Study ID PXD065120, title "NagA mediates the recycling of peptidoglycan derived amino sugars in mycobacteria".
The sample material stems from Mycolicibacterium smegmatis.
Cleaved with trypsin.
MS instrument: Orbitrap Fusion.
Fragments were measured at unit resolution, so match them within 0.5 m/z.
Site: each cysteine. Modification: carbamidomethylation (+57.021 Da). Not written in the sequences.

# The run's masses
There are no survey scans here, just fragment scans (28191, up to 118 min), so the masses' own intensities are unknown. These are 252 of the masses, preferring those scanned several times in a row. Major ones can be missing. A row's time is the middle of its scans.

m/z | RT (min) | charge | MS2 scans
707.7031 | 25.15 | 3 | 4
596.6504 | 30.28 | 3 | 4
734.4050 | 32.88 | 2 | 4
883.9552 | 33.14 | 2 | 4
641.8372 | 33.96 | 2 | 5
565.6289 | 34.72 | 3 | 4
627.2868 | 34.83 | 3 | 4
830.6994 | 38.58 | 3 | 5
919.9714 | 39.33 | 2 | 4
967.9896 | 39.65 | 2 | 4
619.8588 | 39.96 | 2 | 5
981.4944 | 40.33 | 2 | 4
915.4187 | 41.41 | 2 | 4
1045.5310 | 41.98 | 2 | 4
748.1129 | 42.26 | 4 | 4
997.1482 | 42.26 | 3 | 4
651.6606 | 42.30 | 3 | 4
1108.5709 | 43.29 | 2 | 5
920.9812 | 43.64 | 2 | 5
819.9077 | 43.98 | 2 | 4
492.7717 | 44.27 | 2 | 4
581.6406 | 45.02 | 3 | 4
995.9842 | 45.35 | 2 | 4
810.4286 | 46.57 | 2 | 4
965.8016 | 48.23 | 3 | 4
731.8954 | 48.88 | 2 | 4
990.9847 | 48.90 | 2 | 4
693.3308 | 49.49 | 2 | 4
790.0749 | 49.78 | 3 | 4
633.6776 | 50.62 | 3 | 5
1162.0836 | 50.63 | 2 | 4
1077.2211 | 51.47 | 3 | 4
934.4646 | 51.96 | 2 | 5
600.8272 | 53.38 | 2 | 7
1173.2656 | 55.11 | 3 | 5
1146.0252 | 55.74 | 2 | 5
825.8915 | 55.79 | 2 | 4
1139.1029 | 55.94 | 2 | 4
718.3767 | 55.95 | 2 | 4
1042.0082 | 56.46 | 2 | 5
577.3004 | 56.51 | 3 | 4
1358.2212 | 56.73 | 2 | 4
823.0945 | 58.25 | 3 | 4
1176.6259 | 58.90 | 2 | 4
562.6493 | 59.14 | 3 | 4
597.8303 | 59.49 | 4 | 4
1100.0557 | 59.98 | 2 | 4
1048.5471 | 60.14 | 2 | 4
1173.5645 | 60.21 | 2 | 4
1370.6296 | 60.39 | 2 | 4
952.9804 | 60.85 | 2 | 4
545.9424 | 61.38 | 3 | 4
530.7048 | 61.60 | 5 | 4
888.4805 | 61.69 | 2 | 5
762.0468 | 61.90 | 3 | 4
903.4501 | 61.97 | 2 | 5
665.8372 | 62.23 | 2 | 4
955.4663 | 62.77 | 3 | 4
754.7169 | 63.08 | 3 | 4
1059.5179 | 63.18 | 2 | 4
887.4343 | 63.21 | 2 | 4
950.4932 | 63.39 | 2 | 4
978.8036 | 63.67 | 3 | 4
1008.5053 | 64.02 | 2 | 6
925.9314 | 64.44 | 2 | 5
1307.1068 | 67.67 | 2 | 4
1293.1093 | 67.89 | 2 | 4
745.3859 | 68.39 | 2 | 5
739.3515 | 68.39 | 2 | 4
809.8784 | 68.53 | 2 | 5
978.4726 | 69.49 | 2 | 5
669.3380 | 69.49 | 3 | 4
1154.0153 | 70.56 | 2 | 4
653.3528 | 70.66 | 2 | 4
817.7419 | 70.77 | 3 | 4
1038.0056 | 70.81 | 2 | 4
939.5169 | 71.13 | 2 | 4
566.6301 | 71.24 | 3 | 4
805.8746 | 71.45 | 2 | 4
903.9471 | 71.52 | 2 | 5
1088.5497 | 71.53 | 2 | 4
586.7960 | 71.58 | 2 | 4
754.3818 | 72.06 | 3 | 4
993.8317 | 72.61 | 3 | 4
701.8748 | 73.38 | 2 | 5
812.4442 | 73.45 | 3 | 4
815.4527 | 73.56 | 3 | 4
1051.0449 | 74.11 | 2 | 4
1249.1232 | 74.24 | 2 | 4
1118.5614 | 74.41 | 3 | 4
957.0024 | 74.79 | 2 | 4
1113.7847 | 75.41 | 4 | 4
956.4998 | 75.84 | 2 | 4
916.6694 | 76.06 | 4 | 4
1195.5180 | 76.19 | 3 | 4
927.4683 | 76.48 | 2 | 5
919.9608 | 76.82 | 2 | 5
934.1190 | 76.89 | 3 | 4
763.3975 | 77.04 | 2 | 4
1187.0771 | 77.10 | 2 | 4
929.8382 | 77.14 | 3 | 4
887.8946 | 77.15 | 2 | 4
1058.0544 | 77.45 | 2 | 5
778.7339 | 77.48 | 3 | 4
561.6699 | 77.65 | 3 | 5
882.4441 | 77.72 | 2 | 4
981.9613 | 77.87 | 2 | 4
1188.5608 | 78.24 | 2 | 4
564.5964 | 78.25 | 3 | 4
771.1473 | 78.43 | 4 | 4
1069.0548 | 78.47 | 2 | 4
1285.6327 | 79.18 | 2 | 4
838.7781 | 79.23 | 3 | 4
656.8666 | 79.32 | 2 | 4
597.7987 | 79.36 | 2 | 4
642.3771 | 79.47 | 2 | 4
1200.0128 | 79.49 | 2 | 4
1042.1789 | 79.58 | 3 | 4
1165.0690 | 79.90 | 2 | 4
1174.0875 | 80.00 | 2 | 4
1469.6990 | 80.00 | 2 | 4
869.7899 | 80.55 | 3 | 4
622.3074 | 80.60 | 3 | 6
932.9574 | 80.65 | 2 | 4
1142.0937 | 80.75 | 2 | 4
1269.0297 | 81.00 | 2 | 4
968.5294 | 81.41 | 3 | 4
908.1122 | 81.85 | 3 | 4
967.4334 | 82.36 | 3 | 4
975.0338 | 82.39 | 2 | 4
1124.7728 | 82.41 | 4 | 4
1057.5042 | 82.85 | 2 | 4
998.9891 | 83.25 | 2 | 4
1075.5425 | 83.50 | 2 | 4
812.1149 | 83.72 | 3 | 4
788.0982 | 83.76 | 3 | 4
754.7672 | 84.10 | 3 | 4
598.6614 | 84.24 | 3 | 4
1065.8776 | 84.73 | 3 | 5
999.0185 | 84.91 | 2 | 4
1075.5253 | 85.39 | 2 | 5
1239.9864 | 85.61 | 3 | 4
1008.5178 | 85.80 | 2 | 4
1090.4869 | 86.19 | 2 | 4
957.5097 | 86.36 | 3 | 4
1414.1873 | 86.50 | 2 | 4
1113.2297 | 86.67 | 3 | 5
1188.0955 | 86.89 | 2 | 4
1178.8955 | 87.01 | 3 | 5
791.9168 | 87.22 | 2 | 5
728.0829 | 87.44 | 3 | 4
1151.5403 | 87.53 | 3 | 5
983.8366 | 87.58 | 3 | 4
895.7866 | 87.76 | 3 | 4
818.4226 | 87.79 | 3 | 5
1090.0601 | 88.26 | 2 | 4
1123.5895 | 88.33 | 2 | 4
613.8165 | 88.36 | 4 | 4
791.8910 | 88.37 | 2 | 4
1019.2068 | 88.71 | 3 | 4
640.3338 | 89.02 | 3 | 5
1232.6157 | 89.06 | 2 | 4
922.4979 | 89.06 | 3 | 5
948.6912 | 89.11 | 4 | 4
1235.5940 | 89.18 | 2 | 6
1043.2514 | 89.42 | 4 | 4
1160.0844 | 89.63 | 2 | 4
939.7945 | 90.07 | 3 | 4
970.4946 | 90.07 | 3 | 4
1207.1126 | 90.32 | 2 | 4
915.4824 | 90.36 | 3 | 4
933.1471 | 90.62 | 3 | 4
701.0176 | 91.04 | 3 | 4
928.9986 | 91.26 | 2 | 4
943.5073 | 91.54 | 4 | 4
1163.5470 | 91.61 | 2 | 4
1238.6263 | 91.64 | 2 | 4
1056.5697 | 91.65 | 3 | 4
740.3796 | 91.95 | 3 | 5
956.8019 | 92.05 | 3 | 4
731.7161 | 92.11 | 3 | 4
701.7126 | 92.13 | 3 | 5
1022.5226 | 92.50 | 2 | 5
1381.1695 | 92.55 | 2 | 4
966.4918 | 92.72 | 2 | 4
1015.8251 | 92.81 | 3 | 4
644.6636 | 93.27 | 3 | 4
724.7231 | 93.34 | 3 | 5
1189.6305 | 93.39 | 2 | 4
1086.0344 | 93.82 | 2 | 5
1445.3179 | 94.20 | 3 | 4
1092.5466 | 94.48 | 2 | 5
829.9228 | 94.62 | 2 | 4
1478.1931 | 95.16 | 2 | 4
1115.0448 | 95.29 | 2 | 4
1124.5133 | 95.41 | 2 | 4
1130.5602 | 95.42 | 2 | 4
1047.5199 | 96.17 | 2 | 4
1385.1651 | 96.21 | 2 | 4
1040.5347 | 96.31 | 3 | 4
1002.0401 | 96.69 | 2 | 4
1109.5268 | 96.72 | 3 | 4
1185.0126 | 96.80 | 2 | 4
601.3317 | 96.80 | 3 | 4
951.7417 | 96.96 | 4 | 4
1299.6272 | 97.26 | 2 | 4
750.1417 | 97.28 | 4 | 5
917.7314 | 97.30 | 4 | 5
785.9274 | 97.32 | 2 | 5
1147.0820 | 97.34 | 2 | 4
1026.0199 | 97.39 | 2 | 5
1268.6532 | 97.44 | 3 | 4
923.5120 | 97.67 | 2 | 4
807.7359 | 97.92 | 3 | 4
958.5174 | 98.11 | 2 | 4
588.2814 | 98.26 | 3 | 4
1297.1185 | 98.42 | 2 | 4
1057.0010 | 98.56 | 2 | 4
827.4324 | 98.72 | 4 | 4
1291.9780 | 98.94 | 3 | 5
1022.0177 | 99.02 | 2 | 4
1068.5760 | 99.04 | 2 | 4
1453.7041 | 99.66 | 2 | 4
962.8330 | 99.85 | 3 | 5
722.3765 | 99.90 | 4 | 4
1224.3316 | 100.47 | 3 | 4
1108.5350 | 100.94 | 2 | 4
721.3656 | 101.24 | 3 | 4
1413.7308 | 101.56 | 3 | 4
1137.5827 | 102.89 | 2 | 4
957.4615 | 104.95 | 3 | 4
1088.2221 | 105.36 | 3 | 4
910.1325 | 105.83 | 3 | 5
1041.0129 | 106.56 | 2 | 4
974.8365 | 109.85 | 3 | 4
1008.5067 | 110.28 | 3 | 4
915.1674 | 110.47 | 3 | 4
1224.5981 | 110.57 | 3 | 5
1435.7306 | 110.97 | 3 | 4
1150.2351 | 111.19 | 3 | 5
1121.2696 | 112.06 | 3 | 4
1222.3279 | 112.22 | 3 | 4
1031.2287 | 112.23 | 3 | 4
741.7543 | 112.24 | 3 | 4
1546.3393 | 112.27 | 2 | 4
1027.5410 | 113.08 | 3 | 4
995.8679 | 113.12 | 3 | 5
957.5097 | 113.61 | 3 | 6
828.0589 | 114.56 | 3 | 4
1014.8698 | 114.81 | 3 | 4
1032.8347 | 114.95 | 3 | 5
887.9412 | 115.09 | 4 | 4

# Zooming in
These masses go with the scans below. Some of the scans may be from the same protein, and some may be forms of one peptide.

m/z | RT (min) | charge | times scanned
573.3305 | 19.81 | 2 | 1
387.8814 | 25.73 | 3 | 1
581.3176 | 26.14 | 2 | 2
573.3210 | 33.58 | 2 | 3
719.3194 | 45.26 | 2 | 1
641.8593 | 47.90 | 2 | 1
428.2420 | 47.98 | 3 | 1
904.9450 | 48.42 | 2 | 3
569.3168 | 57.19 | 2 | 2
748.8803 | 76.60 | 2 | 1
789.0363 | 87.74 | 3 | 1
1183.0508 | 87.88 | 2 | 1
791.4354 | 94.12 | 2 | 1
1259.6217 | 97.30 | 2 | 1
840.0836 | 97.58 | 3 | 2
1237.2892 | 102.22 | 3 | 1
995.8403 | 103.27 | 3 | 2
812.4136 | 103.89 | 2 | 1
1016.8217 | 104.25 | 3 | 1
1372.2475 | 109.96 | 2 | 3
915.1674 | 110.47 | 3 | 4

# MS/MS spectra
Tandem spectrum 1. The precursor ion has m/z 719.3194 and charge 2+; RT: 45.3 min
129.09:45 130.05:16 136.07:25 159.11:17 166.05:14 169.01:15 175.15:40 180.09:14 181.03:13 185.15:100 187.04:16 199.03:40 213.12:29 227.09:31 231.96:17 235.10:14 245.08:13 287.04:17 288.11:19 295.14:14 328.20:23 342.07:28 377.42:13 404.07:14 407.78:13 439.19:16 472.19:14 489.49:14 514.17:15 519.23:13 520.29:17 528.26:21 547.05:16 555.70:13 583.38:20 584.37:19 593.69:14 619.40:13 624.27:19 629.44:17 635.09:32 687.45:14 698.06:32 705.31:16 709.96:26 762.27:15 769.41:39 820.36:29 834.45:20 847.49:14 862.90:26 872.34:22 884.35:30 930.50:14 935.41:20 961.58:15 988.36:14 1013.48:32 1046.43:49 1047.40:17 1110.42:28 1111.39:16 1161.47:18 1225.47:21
Best match: IVDPEDADFM[Oxidation]NR
Assignment confidence: near certain
Alternative assignments: none
Protein: Peptide chain release factor 3 (prfC, I7F834)
Identified fragments:
175.15,y1
583.38,y4
769.41,y6
884.35,y7
1013.48,y8
1110.42,y9
555.70,y9^2
1225.47,y10
213.12,b2
328.20,b3
185.15,a2
1111.39,y9 iso1

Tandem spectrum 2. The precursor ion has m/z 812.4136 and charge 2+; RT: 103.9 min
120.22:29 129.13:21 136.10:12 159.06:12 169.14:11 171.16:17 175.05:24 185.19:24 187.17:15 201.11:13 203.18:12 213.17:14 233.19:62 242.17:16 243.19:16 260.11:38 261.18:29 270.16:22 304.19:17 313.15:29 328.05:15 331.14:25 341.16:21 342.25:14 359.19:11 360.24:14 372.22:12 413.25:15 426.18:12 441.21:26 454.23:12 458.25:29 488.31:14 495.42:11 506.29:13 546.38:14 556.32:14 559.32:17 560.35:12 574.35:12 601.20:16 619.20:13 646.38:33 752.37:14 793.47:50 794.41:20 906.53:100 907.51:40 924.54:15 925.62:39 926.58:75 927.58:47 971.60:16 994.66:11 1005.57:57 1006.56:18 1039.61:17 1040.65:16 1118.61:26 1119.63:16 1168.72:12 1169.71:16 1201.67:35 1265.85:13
Best match: SDGVM[Oxidation]LVLFSTPWR
Assignment confidence: near certain
Alternative assignments: none
Protein: Peptide chain release factor 3 (prfC, I7F834)
Identified fragments:
458.25,y3
559.32,y4
646.38,y5
793.47,y6
906.53,y7
1005.57,y8
1118.61,y9
203.18,b2
260.11,b3
359.19,b4
506.29,b5
619.20,b6
441.21,y3-NH3
242.17,b3-H2O
341.16,b4-H2O
601.20,b6-H2O
331.14,a4
175.05,a2 or y1
120.22,immonium F
159.06,immonium W
794.41,y6 iso1
907.51,y7 iso1
1006.56,y8 iso1
1119.63,y9 iso1

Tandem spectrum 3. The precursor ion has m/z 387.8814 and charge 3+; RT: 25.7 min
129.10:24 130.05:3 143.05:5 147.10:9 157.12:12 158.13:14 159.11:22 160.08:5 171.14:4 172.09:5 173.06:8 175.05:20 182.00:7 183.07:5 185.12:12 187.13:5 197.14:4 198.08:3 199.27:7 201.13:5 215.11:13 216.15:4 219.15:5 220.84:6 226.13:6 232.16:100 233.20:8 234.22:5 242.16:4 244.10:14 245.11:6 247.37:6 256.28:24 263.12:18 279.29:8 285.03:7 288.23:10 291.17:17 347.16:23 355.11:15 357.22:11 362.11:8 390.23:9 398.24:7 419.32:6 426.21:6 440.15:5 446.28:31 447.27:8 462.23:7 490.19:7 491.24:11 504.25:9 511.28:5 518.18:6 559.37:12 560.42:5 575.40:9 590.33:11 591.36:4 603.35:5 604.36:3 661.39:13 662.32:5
Best match: IKDM[Oxidation]VIVDGR
Assignment confidence: near certain
Alternative assignments: none
Protein: Acyl-CoA ligase FadD31 (MSMEI_4200, I7G4U9)
Identified fragments:
175.05,y1
232.16,y2
347.16,y3
446.28,y4
559.37,y5
242.16,b2
357.22,b3
504.25,b4
603.35,b5
157.12,y1-H2O
158.13,y1-NH3
215.11,y2-NH3
447.27,y4 iso1
560.42,y5 iso1

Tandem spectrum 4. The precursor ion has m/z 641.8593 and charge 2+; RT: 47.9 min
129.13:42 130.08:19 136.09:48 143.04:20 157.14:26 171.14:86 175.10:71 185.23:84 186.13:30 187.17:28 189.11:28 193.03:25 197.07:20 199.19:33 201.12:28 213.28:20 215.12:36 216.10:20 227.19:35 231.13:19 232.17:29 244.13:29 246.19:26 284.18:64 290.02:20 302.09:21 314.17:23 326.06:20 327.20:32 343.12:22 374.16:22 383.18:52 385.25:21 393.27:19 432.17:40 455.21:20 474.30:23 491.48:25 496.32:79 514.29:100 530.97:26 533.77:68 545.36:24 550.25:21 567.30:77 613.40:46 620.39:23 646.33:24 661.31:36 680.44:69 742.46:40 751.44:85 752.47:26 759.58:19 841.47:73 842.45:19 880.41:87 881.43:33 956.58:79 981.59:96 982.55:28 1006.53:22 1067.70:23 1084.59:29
Best match: STLTEALALHAR
Assignment confidence: near certain
Alternative assignments: none
Protein: Peptide chain release factor 3 (prfC, I7F834)
Identified fragments:
175.10,y1
246.19,y2
383.18,y3
496.32,y4
567.30,y5
680.44,y6
751.44,y7
880.41,y8
981.59,y9
491.48,y9^2
189.11,b2
302.09,b3
157.14,y1-H2O
550.25,y5-NH3
171.14,b2-H2O
284.18,b3-H2O
385.25,b4-H2O
514.29,b5-H2O
752.47,y7 iso1
881.43,y8 iso1
982.55,y9 iso1

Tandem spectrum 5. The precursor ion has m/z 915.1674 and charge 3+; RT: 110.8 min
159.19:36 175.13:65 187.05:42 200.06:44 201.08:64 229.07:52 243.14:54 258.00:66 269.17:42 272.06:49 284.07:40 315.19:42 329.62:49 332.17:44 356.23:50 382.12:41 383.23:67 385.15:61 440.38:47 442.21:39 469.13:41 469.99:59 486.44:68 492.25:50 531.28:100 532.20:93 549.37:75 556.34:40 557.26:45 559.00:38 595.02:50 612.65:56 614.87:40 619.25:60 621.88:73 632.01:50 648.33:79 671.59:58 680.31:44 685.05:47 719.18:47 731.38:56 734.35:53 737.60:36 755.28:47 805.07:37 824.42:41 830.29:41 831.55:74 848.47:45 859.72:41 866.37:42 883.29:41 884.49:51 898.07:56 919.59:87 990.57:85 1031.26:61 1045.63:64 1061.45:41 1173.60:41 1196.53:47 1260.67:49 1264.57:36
Best match: LEAVLADATPSVVLTTTAAAEAVGAFVR
Assignment confidence: very likely
Alternative assignments: none
Protein: Acyl-CoA ligase FadD31 (MSMEI_4200, I7G4U9)
Identified fragments:
175.13,y1
492.25,y4
549.37,y5
648.33,y6
848.47,y8
919.59,y9
990.57,y10
1061.45,y11
243.14,b2
884.49,b9
531.28,y5-H2O or y11^2

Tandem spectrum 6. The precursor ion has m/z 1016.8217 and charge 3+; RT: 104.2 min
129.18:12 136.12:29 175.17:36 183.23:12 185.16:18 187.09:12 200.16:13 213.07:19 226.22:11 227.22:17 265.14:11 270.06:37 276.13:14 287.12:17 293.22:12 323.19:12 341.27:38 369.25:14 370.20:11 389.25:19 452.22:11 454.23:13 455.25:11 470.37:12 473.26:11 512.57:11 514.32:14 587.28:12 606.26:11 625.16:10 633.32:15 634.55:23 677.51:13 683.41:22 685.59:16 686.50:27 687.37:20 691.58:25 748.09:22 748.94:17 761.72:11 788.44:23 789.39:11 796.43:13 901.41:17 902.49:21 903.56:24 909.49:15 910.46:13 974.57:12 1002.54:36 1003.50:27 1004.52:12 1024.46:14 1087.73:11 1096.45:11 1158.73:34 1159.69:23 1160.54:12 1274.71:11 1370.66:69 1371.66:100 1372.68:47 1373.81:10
Best match: M[Oxidation]KIEDYLDADGNIAIPDGVTLTSYFDR
Assignment confidence: near certain
Alternative assignments: none
Protein: Acyl-CoA ligase FadD31 (MSMEI_4200, I7G4U9)
Identified fragments:
175.17,y1
687.37,y5
788.44,y6
901.41,y7
1002.54,y8
1158.73,y10
1370.66,y12
276.13,b2
389.25,b3
633.32,b5
796.43,b6
909.49,b7
634.55,b11^2
691.58,b12^2
748.09,b13^2
974.57,b18^2
1024.46,b8 or b19^2
136.12,immonium Y
789.39,y6 iso1
1003.50,y8 iso1
1159.69,y10 iso1

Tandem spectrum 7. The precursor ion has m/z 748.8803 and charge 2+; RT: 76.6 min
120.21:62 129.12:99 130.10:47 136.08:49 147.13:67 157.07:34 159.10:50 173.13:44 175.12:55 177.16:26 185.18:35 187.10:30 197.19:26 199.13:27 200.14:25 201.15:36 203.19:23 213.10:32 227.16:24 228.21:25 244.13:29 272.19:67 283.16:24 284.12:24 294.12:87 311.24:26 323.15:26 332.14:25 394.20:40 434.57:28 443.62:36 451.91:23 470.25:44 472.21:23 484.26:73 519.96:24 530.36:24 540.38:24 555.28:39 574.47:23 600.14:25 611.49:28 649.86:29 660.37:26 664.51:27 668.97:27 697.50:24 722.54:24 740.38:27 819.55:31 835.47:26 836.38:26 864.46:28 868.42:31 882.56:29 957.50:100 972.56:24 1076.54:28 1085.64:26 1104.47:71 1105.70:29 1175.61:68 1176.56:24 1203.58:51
Best match: RDPDAPFSAFVFK
Assignment confidence: near certain
Alternative assignments: none
Protein: Peptide chain release factor 3 (prfC, I7F834)
Identified fragments:
147.13,y1
294.12,y2
540.38,y4
611.49,y5
272.19,b2
484.26,b4
555.28,b5
957.50,b9
1104.47,b10
1203.58,b11
868.42,b8-H2O
129.12,a1
244.13,a2
1076.54,a10
120.21,immonium F

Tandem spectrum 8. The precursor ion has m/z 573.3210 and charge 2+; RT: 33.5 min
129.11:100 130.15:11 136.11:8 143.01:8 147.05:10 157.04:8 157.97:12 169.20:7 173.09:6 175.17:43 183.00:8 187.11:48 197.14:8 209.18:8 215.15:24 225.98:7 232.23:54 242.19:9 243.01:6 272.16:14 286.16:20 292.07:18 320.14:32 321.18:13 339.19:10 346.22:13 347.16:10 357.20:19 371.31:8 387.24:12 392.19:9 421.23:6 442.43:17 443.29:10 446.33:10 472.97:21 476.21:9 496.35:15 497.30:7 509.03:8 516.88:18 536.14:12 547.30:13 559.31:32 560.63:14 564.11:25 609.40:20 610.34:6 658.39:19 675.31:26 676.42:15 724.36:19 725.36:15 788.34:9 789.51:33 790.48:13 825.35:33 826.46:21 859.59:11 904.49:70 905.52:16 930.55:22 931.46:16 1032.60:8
Against scan 3, the neutral mass is about 15.99 Da lighter. The peaks in common include scan 3's b2, b3, y1, y2, y3, y4 and y5.
Best match: IKDMVIVDGR
Assignment confidence: near certain
Alternative assignments: none
Protein: Acyl-CoA ligase FadD31 (MSMEI_4200, I7G4U9)
Identified fragments:
175.17,y1
232.23,y2
347.16,y3
446.33,y4
559.31,y5
658.39,y6
789.51,y7
904.49,y8
1032.60,y9
516.88,y9^2
242.19,b2
357.20,b3
157.04,y1-H2O
215.15,y2-NH3
339.19,b3-H2O
790.48,y7 iso1
905.52,y8 iso1

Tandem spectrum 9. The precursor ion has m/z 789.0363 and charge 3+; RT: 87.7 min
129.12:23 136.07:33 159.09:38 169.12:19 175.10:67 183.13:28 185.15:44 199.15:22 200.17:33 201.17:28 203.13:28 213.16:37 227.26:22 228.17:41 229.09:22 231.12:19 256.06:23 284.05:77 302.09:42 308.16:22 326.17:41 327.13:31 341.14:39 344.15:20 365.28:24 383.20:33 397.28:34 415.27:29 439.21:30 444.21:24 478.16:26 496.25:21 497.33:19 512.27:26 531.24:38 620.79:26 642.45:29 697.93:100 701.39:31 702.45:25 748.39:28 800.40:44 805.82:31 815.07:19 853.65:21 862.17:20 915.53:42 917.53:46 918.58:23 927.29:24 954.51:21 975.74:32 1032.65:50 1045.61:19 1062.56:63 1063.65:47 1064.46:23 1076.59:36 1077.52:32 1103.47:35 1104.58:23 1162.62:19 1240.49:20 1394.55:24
Best match: DSVINLLDTPGHADFSEDTYR
Assignment confidence: near certain
Alternative assignments: none
Protein: Peptide chain release factor 3 (prfC, I7F834)
Identified fragments:
175.10,y1
439.21,y3
917.53,y7
1103.47,y9
1240.49,y10
620.79,y10^2
1394.55,y12
697.93,y12^2
748.39,y13^2
805.82,y14^2
975.74,y17^2
1032.65,y18^2
203.13,b2
302.09,b3
415.27,b4
642.45,b6
512.27,b5-NH3
954.51,b9-NH3
136.07,immonium Y
918.58,y7 iso1
1104.58,y9 iso1

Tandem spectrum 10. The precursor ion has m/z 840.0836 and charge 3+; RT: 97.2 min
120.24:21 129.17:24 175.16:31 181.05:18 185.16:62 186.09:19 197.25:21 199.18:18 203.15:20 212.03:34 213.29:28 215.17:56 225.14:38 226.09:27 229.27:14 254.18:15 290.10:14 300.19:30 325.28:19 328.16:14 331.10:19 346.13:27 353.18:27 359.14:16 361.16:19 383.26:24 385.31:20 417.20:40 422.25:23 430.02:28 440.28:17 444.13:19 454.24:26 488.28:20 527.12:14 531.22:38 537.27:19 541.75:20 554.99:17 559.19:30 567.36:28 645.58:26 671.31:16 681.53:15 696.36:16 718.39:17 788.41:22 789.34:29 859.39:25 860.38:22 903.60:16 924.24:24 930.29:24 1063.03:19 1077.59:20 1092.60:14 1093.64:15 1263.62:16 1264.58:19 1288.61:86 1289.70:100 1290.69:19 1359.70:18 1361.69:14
Best match: ELGASDVPTFAAAPNFAYELAAHR
Assignment confidence: near certain
Alternative assignments: none
Protein: Acyl-CoA ligase FadD31 (MSMEI_4200, I7G4U9)
Identified fragments:
175.16,y1
383.26,y3
454.24,y4
567.36,y5
696.36,y6
859.39,y7
1077.59,y9
1288.61,y11
1359.70,y12
924.24,y17^2
300.19,b3
671.31,y12-H2O^2
225.14,b2-H2O
353.18,b4-H2O
440.28,b5-H2O
215.17,a2

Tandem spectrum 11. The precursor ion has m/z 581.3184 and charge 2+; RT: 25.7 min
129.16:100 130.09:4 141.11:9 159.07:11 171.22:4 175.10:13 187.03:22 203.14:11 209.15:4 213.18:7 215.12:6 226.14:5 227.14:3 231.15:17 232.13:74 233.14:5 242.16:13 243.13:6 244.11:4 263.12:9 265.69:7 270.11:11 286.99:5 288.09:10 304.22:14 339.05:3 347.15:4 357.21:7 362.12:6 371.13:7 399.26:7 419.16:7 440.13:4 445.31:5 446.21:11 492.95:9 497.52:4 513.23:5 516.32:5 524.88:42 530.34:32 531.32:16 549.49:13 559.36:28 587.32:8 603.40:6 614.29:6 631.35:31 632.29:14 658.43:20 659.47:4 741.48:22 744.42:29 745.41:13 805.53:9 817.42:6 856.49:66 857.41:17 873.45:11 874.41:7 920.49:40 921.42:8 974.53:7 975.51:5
Same neutral mass as scan 3, in a different charge state and at about the same time. Shared peaks include scan 3's b2, b3, b5, y1, y2, y3, y4 and y5.
Best match: IKDM[Oxidation]VIVDGR
Assignment confidence: near certain
Alternative assignments: none
Protein: Acyl-CoA ligase FadD31 (MSMEI_4200, I7G4U9)
Identified fragments:
175.10,y1
232.13,y2
347.15,y3
446.21,y4
559.36,y5
658.43,y6
805.53,y7
920.49,y8
524.88,y9^2
242.16,b2
357.21,b3
603.40,b5
215.12,y2-NH3
659.47,y6 iso1
921.42,y8 iso1

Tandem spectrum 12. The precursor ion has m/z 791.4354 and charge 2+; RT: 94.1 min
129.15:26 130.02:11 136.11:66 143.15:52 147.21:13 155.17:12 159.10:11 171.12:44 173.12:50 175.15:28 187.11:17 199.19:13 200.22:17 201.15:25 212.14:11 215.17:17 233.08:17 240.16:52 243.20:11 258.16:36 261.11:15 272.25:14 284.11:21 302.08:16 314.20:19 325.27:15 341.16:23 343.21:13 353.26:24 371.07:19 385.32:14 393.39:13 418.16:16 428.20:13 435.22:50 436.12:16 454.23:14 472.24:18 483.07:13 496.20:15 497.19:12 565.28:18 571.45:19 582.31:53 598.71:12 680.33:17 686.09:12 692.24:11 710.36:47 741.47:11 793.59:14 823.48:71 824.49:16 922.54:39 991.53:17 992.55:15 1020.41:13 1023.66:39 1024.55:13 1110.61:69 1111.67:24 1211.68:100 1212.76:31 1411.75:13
Best match: GISITSTVLQFPYR
Assignment confidence: near certain
Alternative assignments: none
Protein: Peptide chain release factor 3 (prfC, I7F834)
Identified fragments:
175.15,y1
435.22,y3
582.31,y4
710.36,y5
823.48,y6
922.54,y7
1023.66,y8
1110.61,y9
1211.68,y10
1411.75,y12
171.12,b2
258.16,b3
472.24,b5
418.16,y3-NH3
565.28,y4-NH3
240.16,b3-H2O
353.26,b4-H2O
454.23,b5-H2O
741.47,b8-H2O
143.15,a2
343.21,a4
136.11,immonium Y
436.12,y3 iso1
824.49,y6 iso1
1024.55,y8 iso1
1111.67,y9 iso1
1212.76,y10 iso1

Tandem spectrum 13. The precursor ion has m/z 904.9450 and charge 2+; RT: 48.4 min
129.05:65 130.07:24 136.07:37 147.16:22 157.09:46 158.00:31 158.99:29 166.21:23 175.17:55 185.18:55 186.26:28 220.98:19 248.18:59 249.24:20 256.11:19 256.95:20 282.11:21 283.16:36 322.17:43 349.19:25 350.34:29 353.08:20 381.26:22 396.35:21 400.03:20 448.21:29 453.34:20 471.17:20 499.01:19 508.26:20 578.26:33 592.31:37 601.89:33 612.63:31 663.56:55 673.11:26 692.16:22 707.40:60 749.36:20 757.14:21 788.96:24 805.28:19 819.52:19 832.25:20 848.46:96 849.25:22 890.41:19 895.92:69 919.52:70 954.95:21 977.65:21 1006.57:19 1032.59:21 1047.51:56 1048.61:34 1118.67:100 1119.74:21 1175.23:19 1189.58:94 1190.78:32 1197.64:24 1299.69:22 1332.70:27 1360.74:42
Best match: LPQGSHAAGAPDGAAWFR
Assignment confidence: near certain
Alternative assignments: none
Protein: Acyl-CoA ligase FadD31 (MSMEI_4200, I7G4U9)
Identified fragments:
175.17,y1
322.17,y2
508.26,y3
707.40,y6
919.52,y8
1047.51,y10
1118.67,y11
1189.58,y12
848.46,y17^2
396.35,b4
819.52,b9
890.41,b10
157.09,y1-H2O
592.31,a6
895.92,prec-H2O^2
1048.61,y10 iso1
1119.74,y11 iso1

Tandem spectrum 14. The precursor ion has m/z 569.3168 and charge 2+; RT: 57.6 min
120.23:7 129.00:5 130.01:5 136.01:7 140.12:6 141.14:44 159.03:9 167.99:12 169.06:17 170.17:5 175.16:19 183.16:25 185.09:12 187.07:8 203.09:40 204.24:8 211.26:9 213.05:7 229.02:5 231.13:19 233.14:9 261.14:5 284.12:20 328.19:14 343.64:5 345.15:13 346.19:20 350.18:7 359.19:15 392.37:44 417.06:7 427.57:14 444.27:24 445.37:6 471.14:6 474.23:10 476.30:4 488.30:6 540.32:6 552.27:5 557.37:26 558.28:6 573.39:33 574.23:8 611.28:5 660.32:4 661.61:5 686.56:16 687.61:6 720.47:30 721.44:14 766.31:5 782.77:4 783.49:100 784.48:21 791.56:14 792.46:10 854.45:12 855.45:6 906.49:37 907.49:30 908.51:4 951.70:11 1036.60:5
Best match: ADPAPIVDAIR
Assignment confidence: near certain
Alternative assignments: none
Protein: Acyl-CoA ligase FadD31 (MSMEI_4200, I7G4U9)
Identified fragments:
175.16,y1
359.19,y3
474.23,y4
573.39,y5
686.56,y6
343.64,y6^2
783.49,y7
392.37,y7^2
854.45,y8
951.70,y9
476.30,y9^2
187.07,b2
284.12,b3
169.06,b2-H2O
159.03,a2
574.23,y5 iso1
687.61,y6 iso1
784.48,y7 iso1
855.45,y8 iso1

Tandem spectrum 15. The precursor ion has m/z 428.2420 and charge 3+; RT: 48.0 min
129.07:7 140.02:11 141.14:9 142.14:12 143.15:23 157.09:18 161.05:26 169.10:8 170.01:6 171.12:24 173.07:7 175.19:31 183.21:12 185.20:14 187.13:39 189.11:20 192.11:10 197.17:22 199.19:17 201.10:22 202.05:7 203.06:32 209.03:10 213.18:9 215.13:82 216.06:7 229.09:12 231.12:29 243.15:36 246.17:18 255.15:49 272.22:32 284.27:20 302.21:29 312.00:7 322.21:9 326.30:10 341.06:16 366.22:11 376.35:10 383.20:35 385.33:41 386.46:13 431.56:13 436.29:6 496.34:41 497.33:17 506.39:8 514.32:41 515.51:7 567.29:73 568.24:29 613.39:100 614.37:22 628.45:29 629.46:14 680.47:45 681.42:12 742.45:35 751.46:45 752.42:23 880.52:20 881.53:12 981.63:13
The same neutral mass as scan 4, at another charge and at about the same time. The peaks in common include scan 4's y2, y3, y4, y5, y6, y7, y8 and y9.
Best match: STLTEALALHAR
Assignment confidence: near certain
Alternative assignments: none
Protein: Peptide chain release factor 3 (prfC, I7F834)
Identified fragments:
175.19,y1
246.17,y2
383.20,y3
192.11,y3^2
496.34,y4
567.29,y5
680.47,y6
341.06,y6^2
751.46,y7
376.35,y7^2
880.52,y8
981.63,y9
189.11,b2
302.21,b3
157.09,y1-H2O
366.22,y3-NH3
171.12,b2-H2O
514.32,b5-H2O
161.05,a2
284.27,y5^2 or b3-H2O
385.33,b8-H2O^2 or b4-H2O
497.33,y4 iso1
515.51,b5-H2O iso1
568.24,y5 iso1
681.42,y6 iso1
752.42,y7 iso1
881.53,y8 iso1

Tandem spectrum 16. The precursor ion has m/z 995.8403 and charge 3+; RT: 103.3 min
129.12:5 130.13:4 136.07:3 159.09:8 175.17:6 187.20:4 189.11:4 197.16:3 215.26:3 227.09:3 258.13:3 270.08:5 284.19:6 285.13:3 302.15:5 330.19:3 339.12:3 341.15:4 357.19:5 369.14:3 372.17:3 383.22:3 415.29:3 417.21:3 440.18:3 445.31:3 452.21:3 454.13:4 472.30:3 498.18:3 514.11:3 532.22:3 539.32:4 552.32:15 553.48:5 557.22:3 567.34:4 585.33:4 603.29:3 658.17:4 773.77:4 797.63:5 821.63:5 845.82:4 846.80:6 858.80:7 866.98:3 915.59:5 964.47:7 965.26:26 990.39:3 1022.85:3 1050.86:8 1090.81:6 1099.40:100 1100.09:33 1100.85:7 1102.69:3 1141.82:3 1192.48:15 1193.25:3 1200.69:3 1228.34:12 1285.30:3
Best match: STLDDAWPGDVIGLANAQALRPGDTLYR
Assignment confidence: near certain
Alternative assignments: none
Protein: Peptide chain release factor 3 (prfC, I7F834)
Identified fragments:
175.17,y1
552.32,y4
1050.86,y20^2
1099.40,y21^2
1192.48,y22^2
1285.30,y24^2
189.11,b2
302.15,b3
417.21,b4
532.22,b5
603.29,b6
284.19,b3-H2O
585.33,b6-H2O
136.07,immonium Y
159.09,immonium W
553.48,y4 iso1

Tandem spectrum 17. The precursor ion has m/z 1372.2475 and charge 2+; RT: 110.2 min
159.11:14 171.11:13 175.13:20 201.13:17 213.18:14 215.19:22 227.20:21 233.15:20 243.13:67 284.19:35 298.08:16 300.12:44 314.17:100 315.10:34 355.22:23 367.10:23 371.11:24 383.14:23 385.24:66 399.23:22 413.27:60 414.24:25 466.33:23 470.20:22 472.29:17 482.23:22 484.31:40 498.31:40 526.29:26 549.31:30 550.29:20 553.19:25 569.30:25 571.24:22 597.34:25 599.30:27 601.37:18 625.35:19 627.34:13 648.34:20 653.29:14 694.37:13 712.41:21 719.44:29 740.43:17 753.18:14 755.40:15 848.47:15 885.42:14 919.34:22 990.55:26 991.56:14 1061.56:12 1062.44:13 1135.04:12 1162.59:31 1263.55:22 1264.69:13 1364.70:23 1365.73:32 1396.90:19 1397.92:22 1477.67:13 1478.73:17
The same neutral mass as scan 5, in a different charge state. Recurring here: scan 5's b2, y1, y5, y6, y8, y10 and y11.
Best match: LEAVLADATPSVVLTTTAAAEAVGAFVR
Assignment confidence: near certain
Alternative assignments: none
Protein: Acyl-CoA ligase FadD31 (MSMEI_4200, I7G4U9)
Identified fragments:
175.13,y1
549.31,y5
648.34,y6
719.44,y7
848.47,y8
990.55,y10
1061.56,y11
1162.59,y12
1263.55,y13
1364.70,y14
1477.67,y15
243.13,b2
314.17,b3
413.27,b4
526.29,b5
597.34,b6
712.41,b7
694.37,b7-H2O
215.19,a2
385.24,a4
498.31,a5
569.30,a6
755.40,a8
991.56,y10 iso1
1264.69,y13 iso1

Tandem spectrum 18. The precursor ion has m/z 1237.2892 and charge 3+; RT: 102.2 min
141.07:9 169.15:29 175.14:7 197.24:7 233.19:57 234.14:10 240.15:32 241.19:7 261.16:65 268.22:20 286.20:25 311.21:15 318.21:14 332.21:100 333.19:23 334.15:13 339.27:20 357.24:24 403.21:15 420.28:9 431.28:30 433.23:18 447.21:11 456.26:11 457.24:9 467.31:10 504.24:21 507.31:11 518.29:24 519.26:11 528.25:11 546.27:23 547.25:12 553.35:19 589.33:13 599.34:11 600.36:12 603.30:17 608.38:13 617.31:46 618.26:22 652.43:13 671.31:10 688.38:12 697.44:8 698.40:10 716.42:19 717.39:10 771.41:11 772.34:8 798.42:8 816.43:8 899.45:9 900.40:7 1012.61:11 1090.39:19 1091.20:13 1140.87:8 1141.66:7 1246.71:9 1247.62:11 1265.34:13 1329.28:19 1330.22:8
Best match: M[Oxidation]IAVDAVPAAVGATFTPAQLHTDGIAYLQYTSGSTR
Assignment confidence: very likely
Alternative assignments: none
Protein: Acyl-CoA ligase FadD31 (MSMEI_4200, I7G4U9)
Identified fragments:
175.14,y1
420.28,y4
507.31,y5
608.38,y6
771.41,y7
899.45,y8
1012.61,y9
1246.71,y11
1140.87,y21^2
261.16,b2
332.21,b3
431.28,b4
546.27,b5
617.31,b6
716.42,b7
528.25,b5-H2O
599.34,b6-H2O
698.40,b7-H2O
233.19,a2
518.29,a5
589.33,a6
688.38,a7
403.21,y4-NH3 or a4
1090.39,b22^2 or y20^2
618.26,b6 iso1
717.39,b7 iso1

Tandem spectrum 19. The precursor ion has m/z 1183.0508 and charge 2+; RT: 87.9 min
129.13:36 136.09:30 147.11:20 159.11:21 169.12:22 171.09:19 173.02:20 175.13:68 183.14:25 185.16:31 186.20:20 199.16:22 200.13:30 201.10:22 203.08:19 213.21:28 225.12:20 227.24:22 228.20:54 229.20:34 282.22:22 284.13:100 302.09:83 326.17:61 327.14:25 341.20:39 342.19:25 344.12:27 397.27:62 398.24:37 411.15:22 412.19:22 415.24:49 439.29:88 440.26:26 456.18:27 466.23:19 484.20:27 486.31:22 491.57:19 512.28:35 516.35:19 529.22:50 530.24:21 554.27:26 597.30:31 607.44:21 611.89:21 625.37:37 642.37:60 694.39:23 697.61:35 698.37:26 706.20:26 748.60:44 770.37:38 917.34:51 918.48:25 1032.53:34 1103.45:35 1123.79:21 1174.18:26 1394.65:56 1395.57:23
Same neutral mass as scan 9, at another charge and at about the same time. The peaks in common include scan 9's b3, b4, b6, y3, y7, y9, y12 and y13^2.
Best match: DSVINLLDTPGHADFSEDTYR
Assignment confidence: near certain
Alternative assignments: none
Protein: Peptide chain release factor 3 (prfC, I7F834)
Identified fragments:
439.29,y3
554.27,y4
770.37,y6
917.34,y7
1103.45,y9
1394.65,y12
748.60,y13^2
203.08,b2
302.09,b3
415.24,b4
529.22,b5
642.37,b6
611.89,y10-H2O^2
185.16,b2-H2O
284.13,b3-H2O
397.27,b4-H2O
512.28,b5-NH3
625.37,b6-NH3
175.13,y1 or a2
1032.53,y8 or y18^2
1174.18,prec-H2O^2
136.09,immonium Y
440.26,y3 iso1
530.24,b5 iso1
918.48,y7 iso1
1395.57,y12 iso1

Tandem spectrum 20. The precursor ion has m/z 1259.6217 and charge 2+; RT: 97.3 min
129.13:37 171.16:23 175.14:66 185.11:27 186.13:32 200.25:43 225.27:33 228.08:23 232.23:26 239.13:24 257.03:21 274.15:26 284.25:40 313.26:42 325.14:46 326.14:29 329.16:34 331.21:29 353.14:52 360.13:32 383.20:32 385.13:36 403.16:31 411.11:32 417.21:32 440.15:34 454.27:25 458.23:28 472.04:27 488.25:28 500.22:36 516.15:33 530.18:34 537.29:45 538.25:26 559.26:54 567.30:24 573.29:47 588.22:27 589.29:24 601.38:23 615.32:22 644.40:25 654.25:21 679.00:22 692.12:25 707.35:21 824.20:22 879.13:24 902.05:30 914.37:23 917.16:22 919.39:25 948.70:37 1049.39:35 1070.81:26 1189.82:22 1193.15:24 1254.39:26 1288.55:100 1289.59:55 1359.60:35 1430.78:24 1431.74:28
Same neutral mass as scan 10, at another charge and at about the same time. Shared peaks include scan 10's y1, y3, y4, y5, y11 and y12.
Best match: ELGASDVPTFAAAPNFAYELAAHR
Assignment confidence: very likely
Alternative assignments: none
Protein: Acyl-CoA ligase FadD31 (MSMEI_4200, I7G4U9)
Identified fragments:
175.14,y1
383.20,y3
454.27,y4
567.30,y5
1288.55,y11
1359.60,y12
1430.78,y13
458.23,b5
573.29,b6
353.14,b4-H2O
440.15,b5-H2O
654.25,b7-H2O
644.40,a7
1289.59,y11 iso1

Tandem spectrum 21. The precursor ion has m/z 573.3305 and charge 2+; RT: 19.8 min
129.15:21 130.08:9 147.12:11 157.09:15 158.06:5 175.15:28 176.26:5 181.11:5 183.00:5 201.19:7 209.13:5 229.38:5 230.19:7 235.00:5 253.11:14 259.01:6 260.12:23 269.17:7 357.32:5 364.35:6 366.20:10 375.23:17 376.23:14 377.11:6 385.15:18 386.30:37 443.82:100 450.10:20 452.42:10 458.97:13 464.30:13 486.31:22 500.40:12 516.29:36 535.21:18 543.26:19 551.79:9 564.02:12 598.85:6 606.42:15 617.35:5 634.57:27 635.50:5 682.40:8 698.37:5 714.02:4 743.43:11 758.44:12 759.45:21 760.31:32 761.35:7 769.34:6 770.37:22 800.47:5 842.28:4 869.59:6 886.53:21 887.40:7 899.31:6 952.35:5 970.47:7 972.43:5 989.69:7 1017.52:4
Best match: RHAVAVHDIK
Assignment confidence: near certain
Alternative assignments: none
Protein: Acyl-CoA ligase FadD31 (MSMEI_4200, I7G4U9)
Identified fragments:
147.12,y1
260.12,y2
375.23,y3
682.40,y6
989.69,y9
464.30,b4
535.21,b5
634.57,b6
386.30,b7^2
886.53,b8
443.82,b8^2
500.40,b9^2
357.32,y3-H2O
617.35,b6-NH3
869.59,b8-NH3
606.42,a6
743.43,a7
129.15,a1 or y1-H2O
635.50,b6 iso1
887.40,b8 iso1

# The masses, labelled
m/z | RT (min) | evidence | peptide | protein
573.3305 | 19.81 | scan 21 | RHAVAVHDIK | Acyl-CoA ligase FadD31 (I7G4U9)
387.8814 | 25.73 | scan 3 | IKDM[Oxidation]VIVDGR | Acyl-CoA ligase FadD31 (I7G4U9)
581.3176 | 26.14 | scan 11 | IKDM[Oxidation]VIVDGR | Acyl-CoA ligase FadD31 (I7G4U9)
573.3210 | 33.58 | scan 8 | IKDMVIVDGR | Acyl-CoA ligase FadD31 (I7G4U9)
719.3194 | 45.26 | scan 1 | IVDPEDADFM[Oxidation]NR | prfC
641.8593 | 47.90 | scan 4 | STLTEALALHAR | prfC
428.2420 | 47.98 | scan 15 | STLTEALALHAR | prfC
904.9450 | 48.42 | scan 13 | LPQGSHAAGAPDGAAWFR | Acyl-CoA ligase FadD31 (I7G4U9)
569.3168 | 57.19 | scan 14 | ADPAPIVDAIR | Acyl-CoA ligase FadD31 (I7G4U9)
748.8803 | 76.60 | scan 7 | RDPDAPFSAFVFK | prfC
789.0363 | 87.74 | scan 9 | DSVINLLDTPGHADFSEDTYR | prfC
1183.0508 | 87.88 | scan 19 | DSVINLLDTPGHADFSEDTYR | prfC
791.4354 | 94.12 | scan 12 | GISITSTVLQFPYR | prfC
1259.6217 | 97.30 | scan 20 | ELGASDVPTFAAAPNFAYELAAHR | Acyl-CoA ligase FadD31 (I7G4U9)
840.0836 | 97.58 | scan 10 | ELGASDVPTFAAAPNFAYELAAHR | Acyl-CoA ligase FadD31 (I7G4U9)
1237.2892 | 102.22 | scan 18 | M[Oxidation]IAVDAVPAAVGATFTPAQLHTDGIAYLQYTSGSTR | Acyl-CoA ligase FadD31 (I7G4U9)
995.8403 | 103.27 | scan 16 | STLDDAWPGDVIGLANAQALRPGDTLYR | prfC
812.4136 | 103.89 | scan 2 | SDGVM[Oxidation]LVLFSTPWR | prfC
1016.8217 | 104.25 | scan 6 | M[Oxidation]KIEDYLDADGNIAIPDGVTLTSYFDR | Acyl-CoA ligase FadD31 (I7G4U9)
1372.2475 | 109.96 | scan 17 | LEAVLADATPSVVLTTTAAAEAVGAFVR | Acyl-CoA ligase FadD31 (I7G4U9)
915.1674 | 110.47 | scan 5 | LEAVLADATPSVVLTTTAAAEAVGAFVR | Acyl-CoA ligase FadD31 (I7G4U9)

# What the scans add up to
- Scans 1, 2, 4, 7, 9, 12, 15, 16 and 19: 7 peptides of Peptide chain release factor 3 (prfC, I7F834). These scans cover residues 51-62, 91-125, 311-323, 375-402, 496-507 and 517-530 of its 549 residues.
- Scans 3, 5, 6, 8, 10, 11, 13, 14, 17, 18, 20 and 21: 8 peptides of Acyl-CoA ligase FadD31 (MSMEI_4200, I7G4U9). These scans cover residues 15-41, 131-158, 168-203, 277-300, 459-476, 494-503, 552-562 and 568-577 of its 608 residues.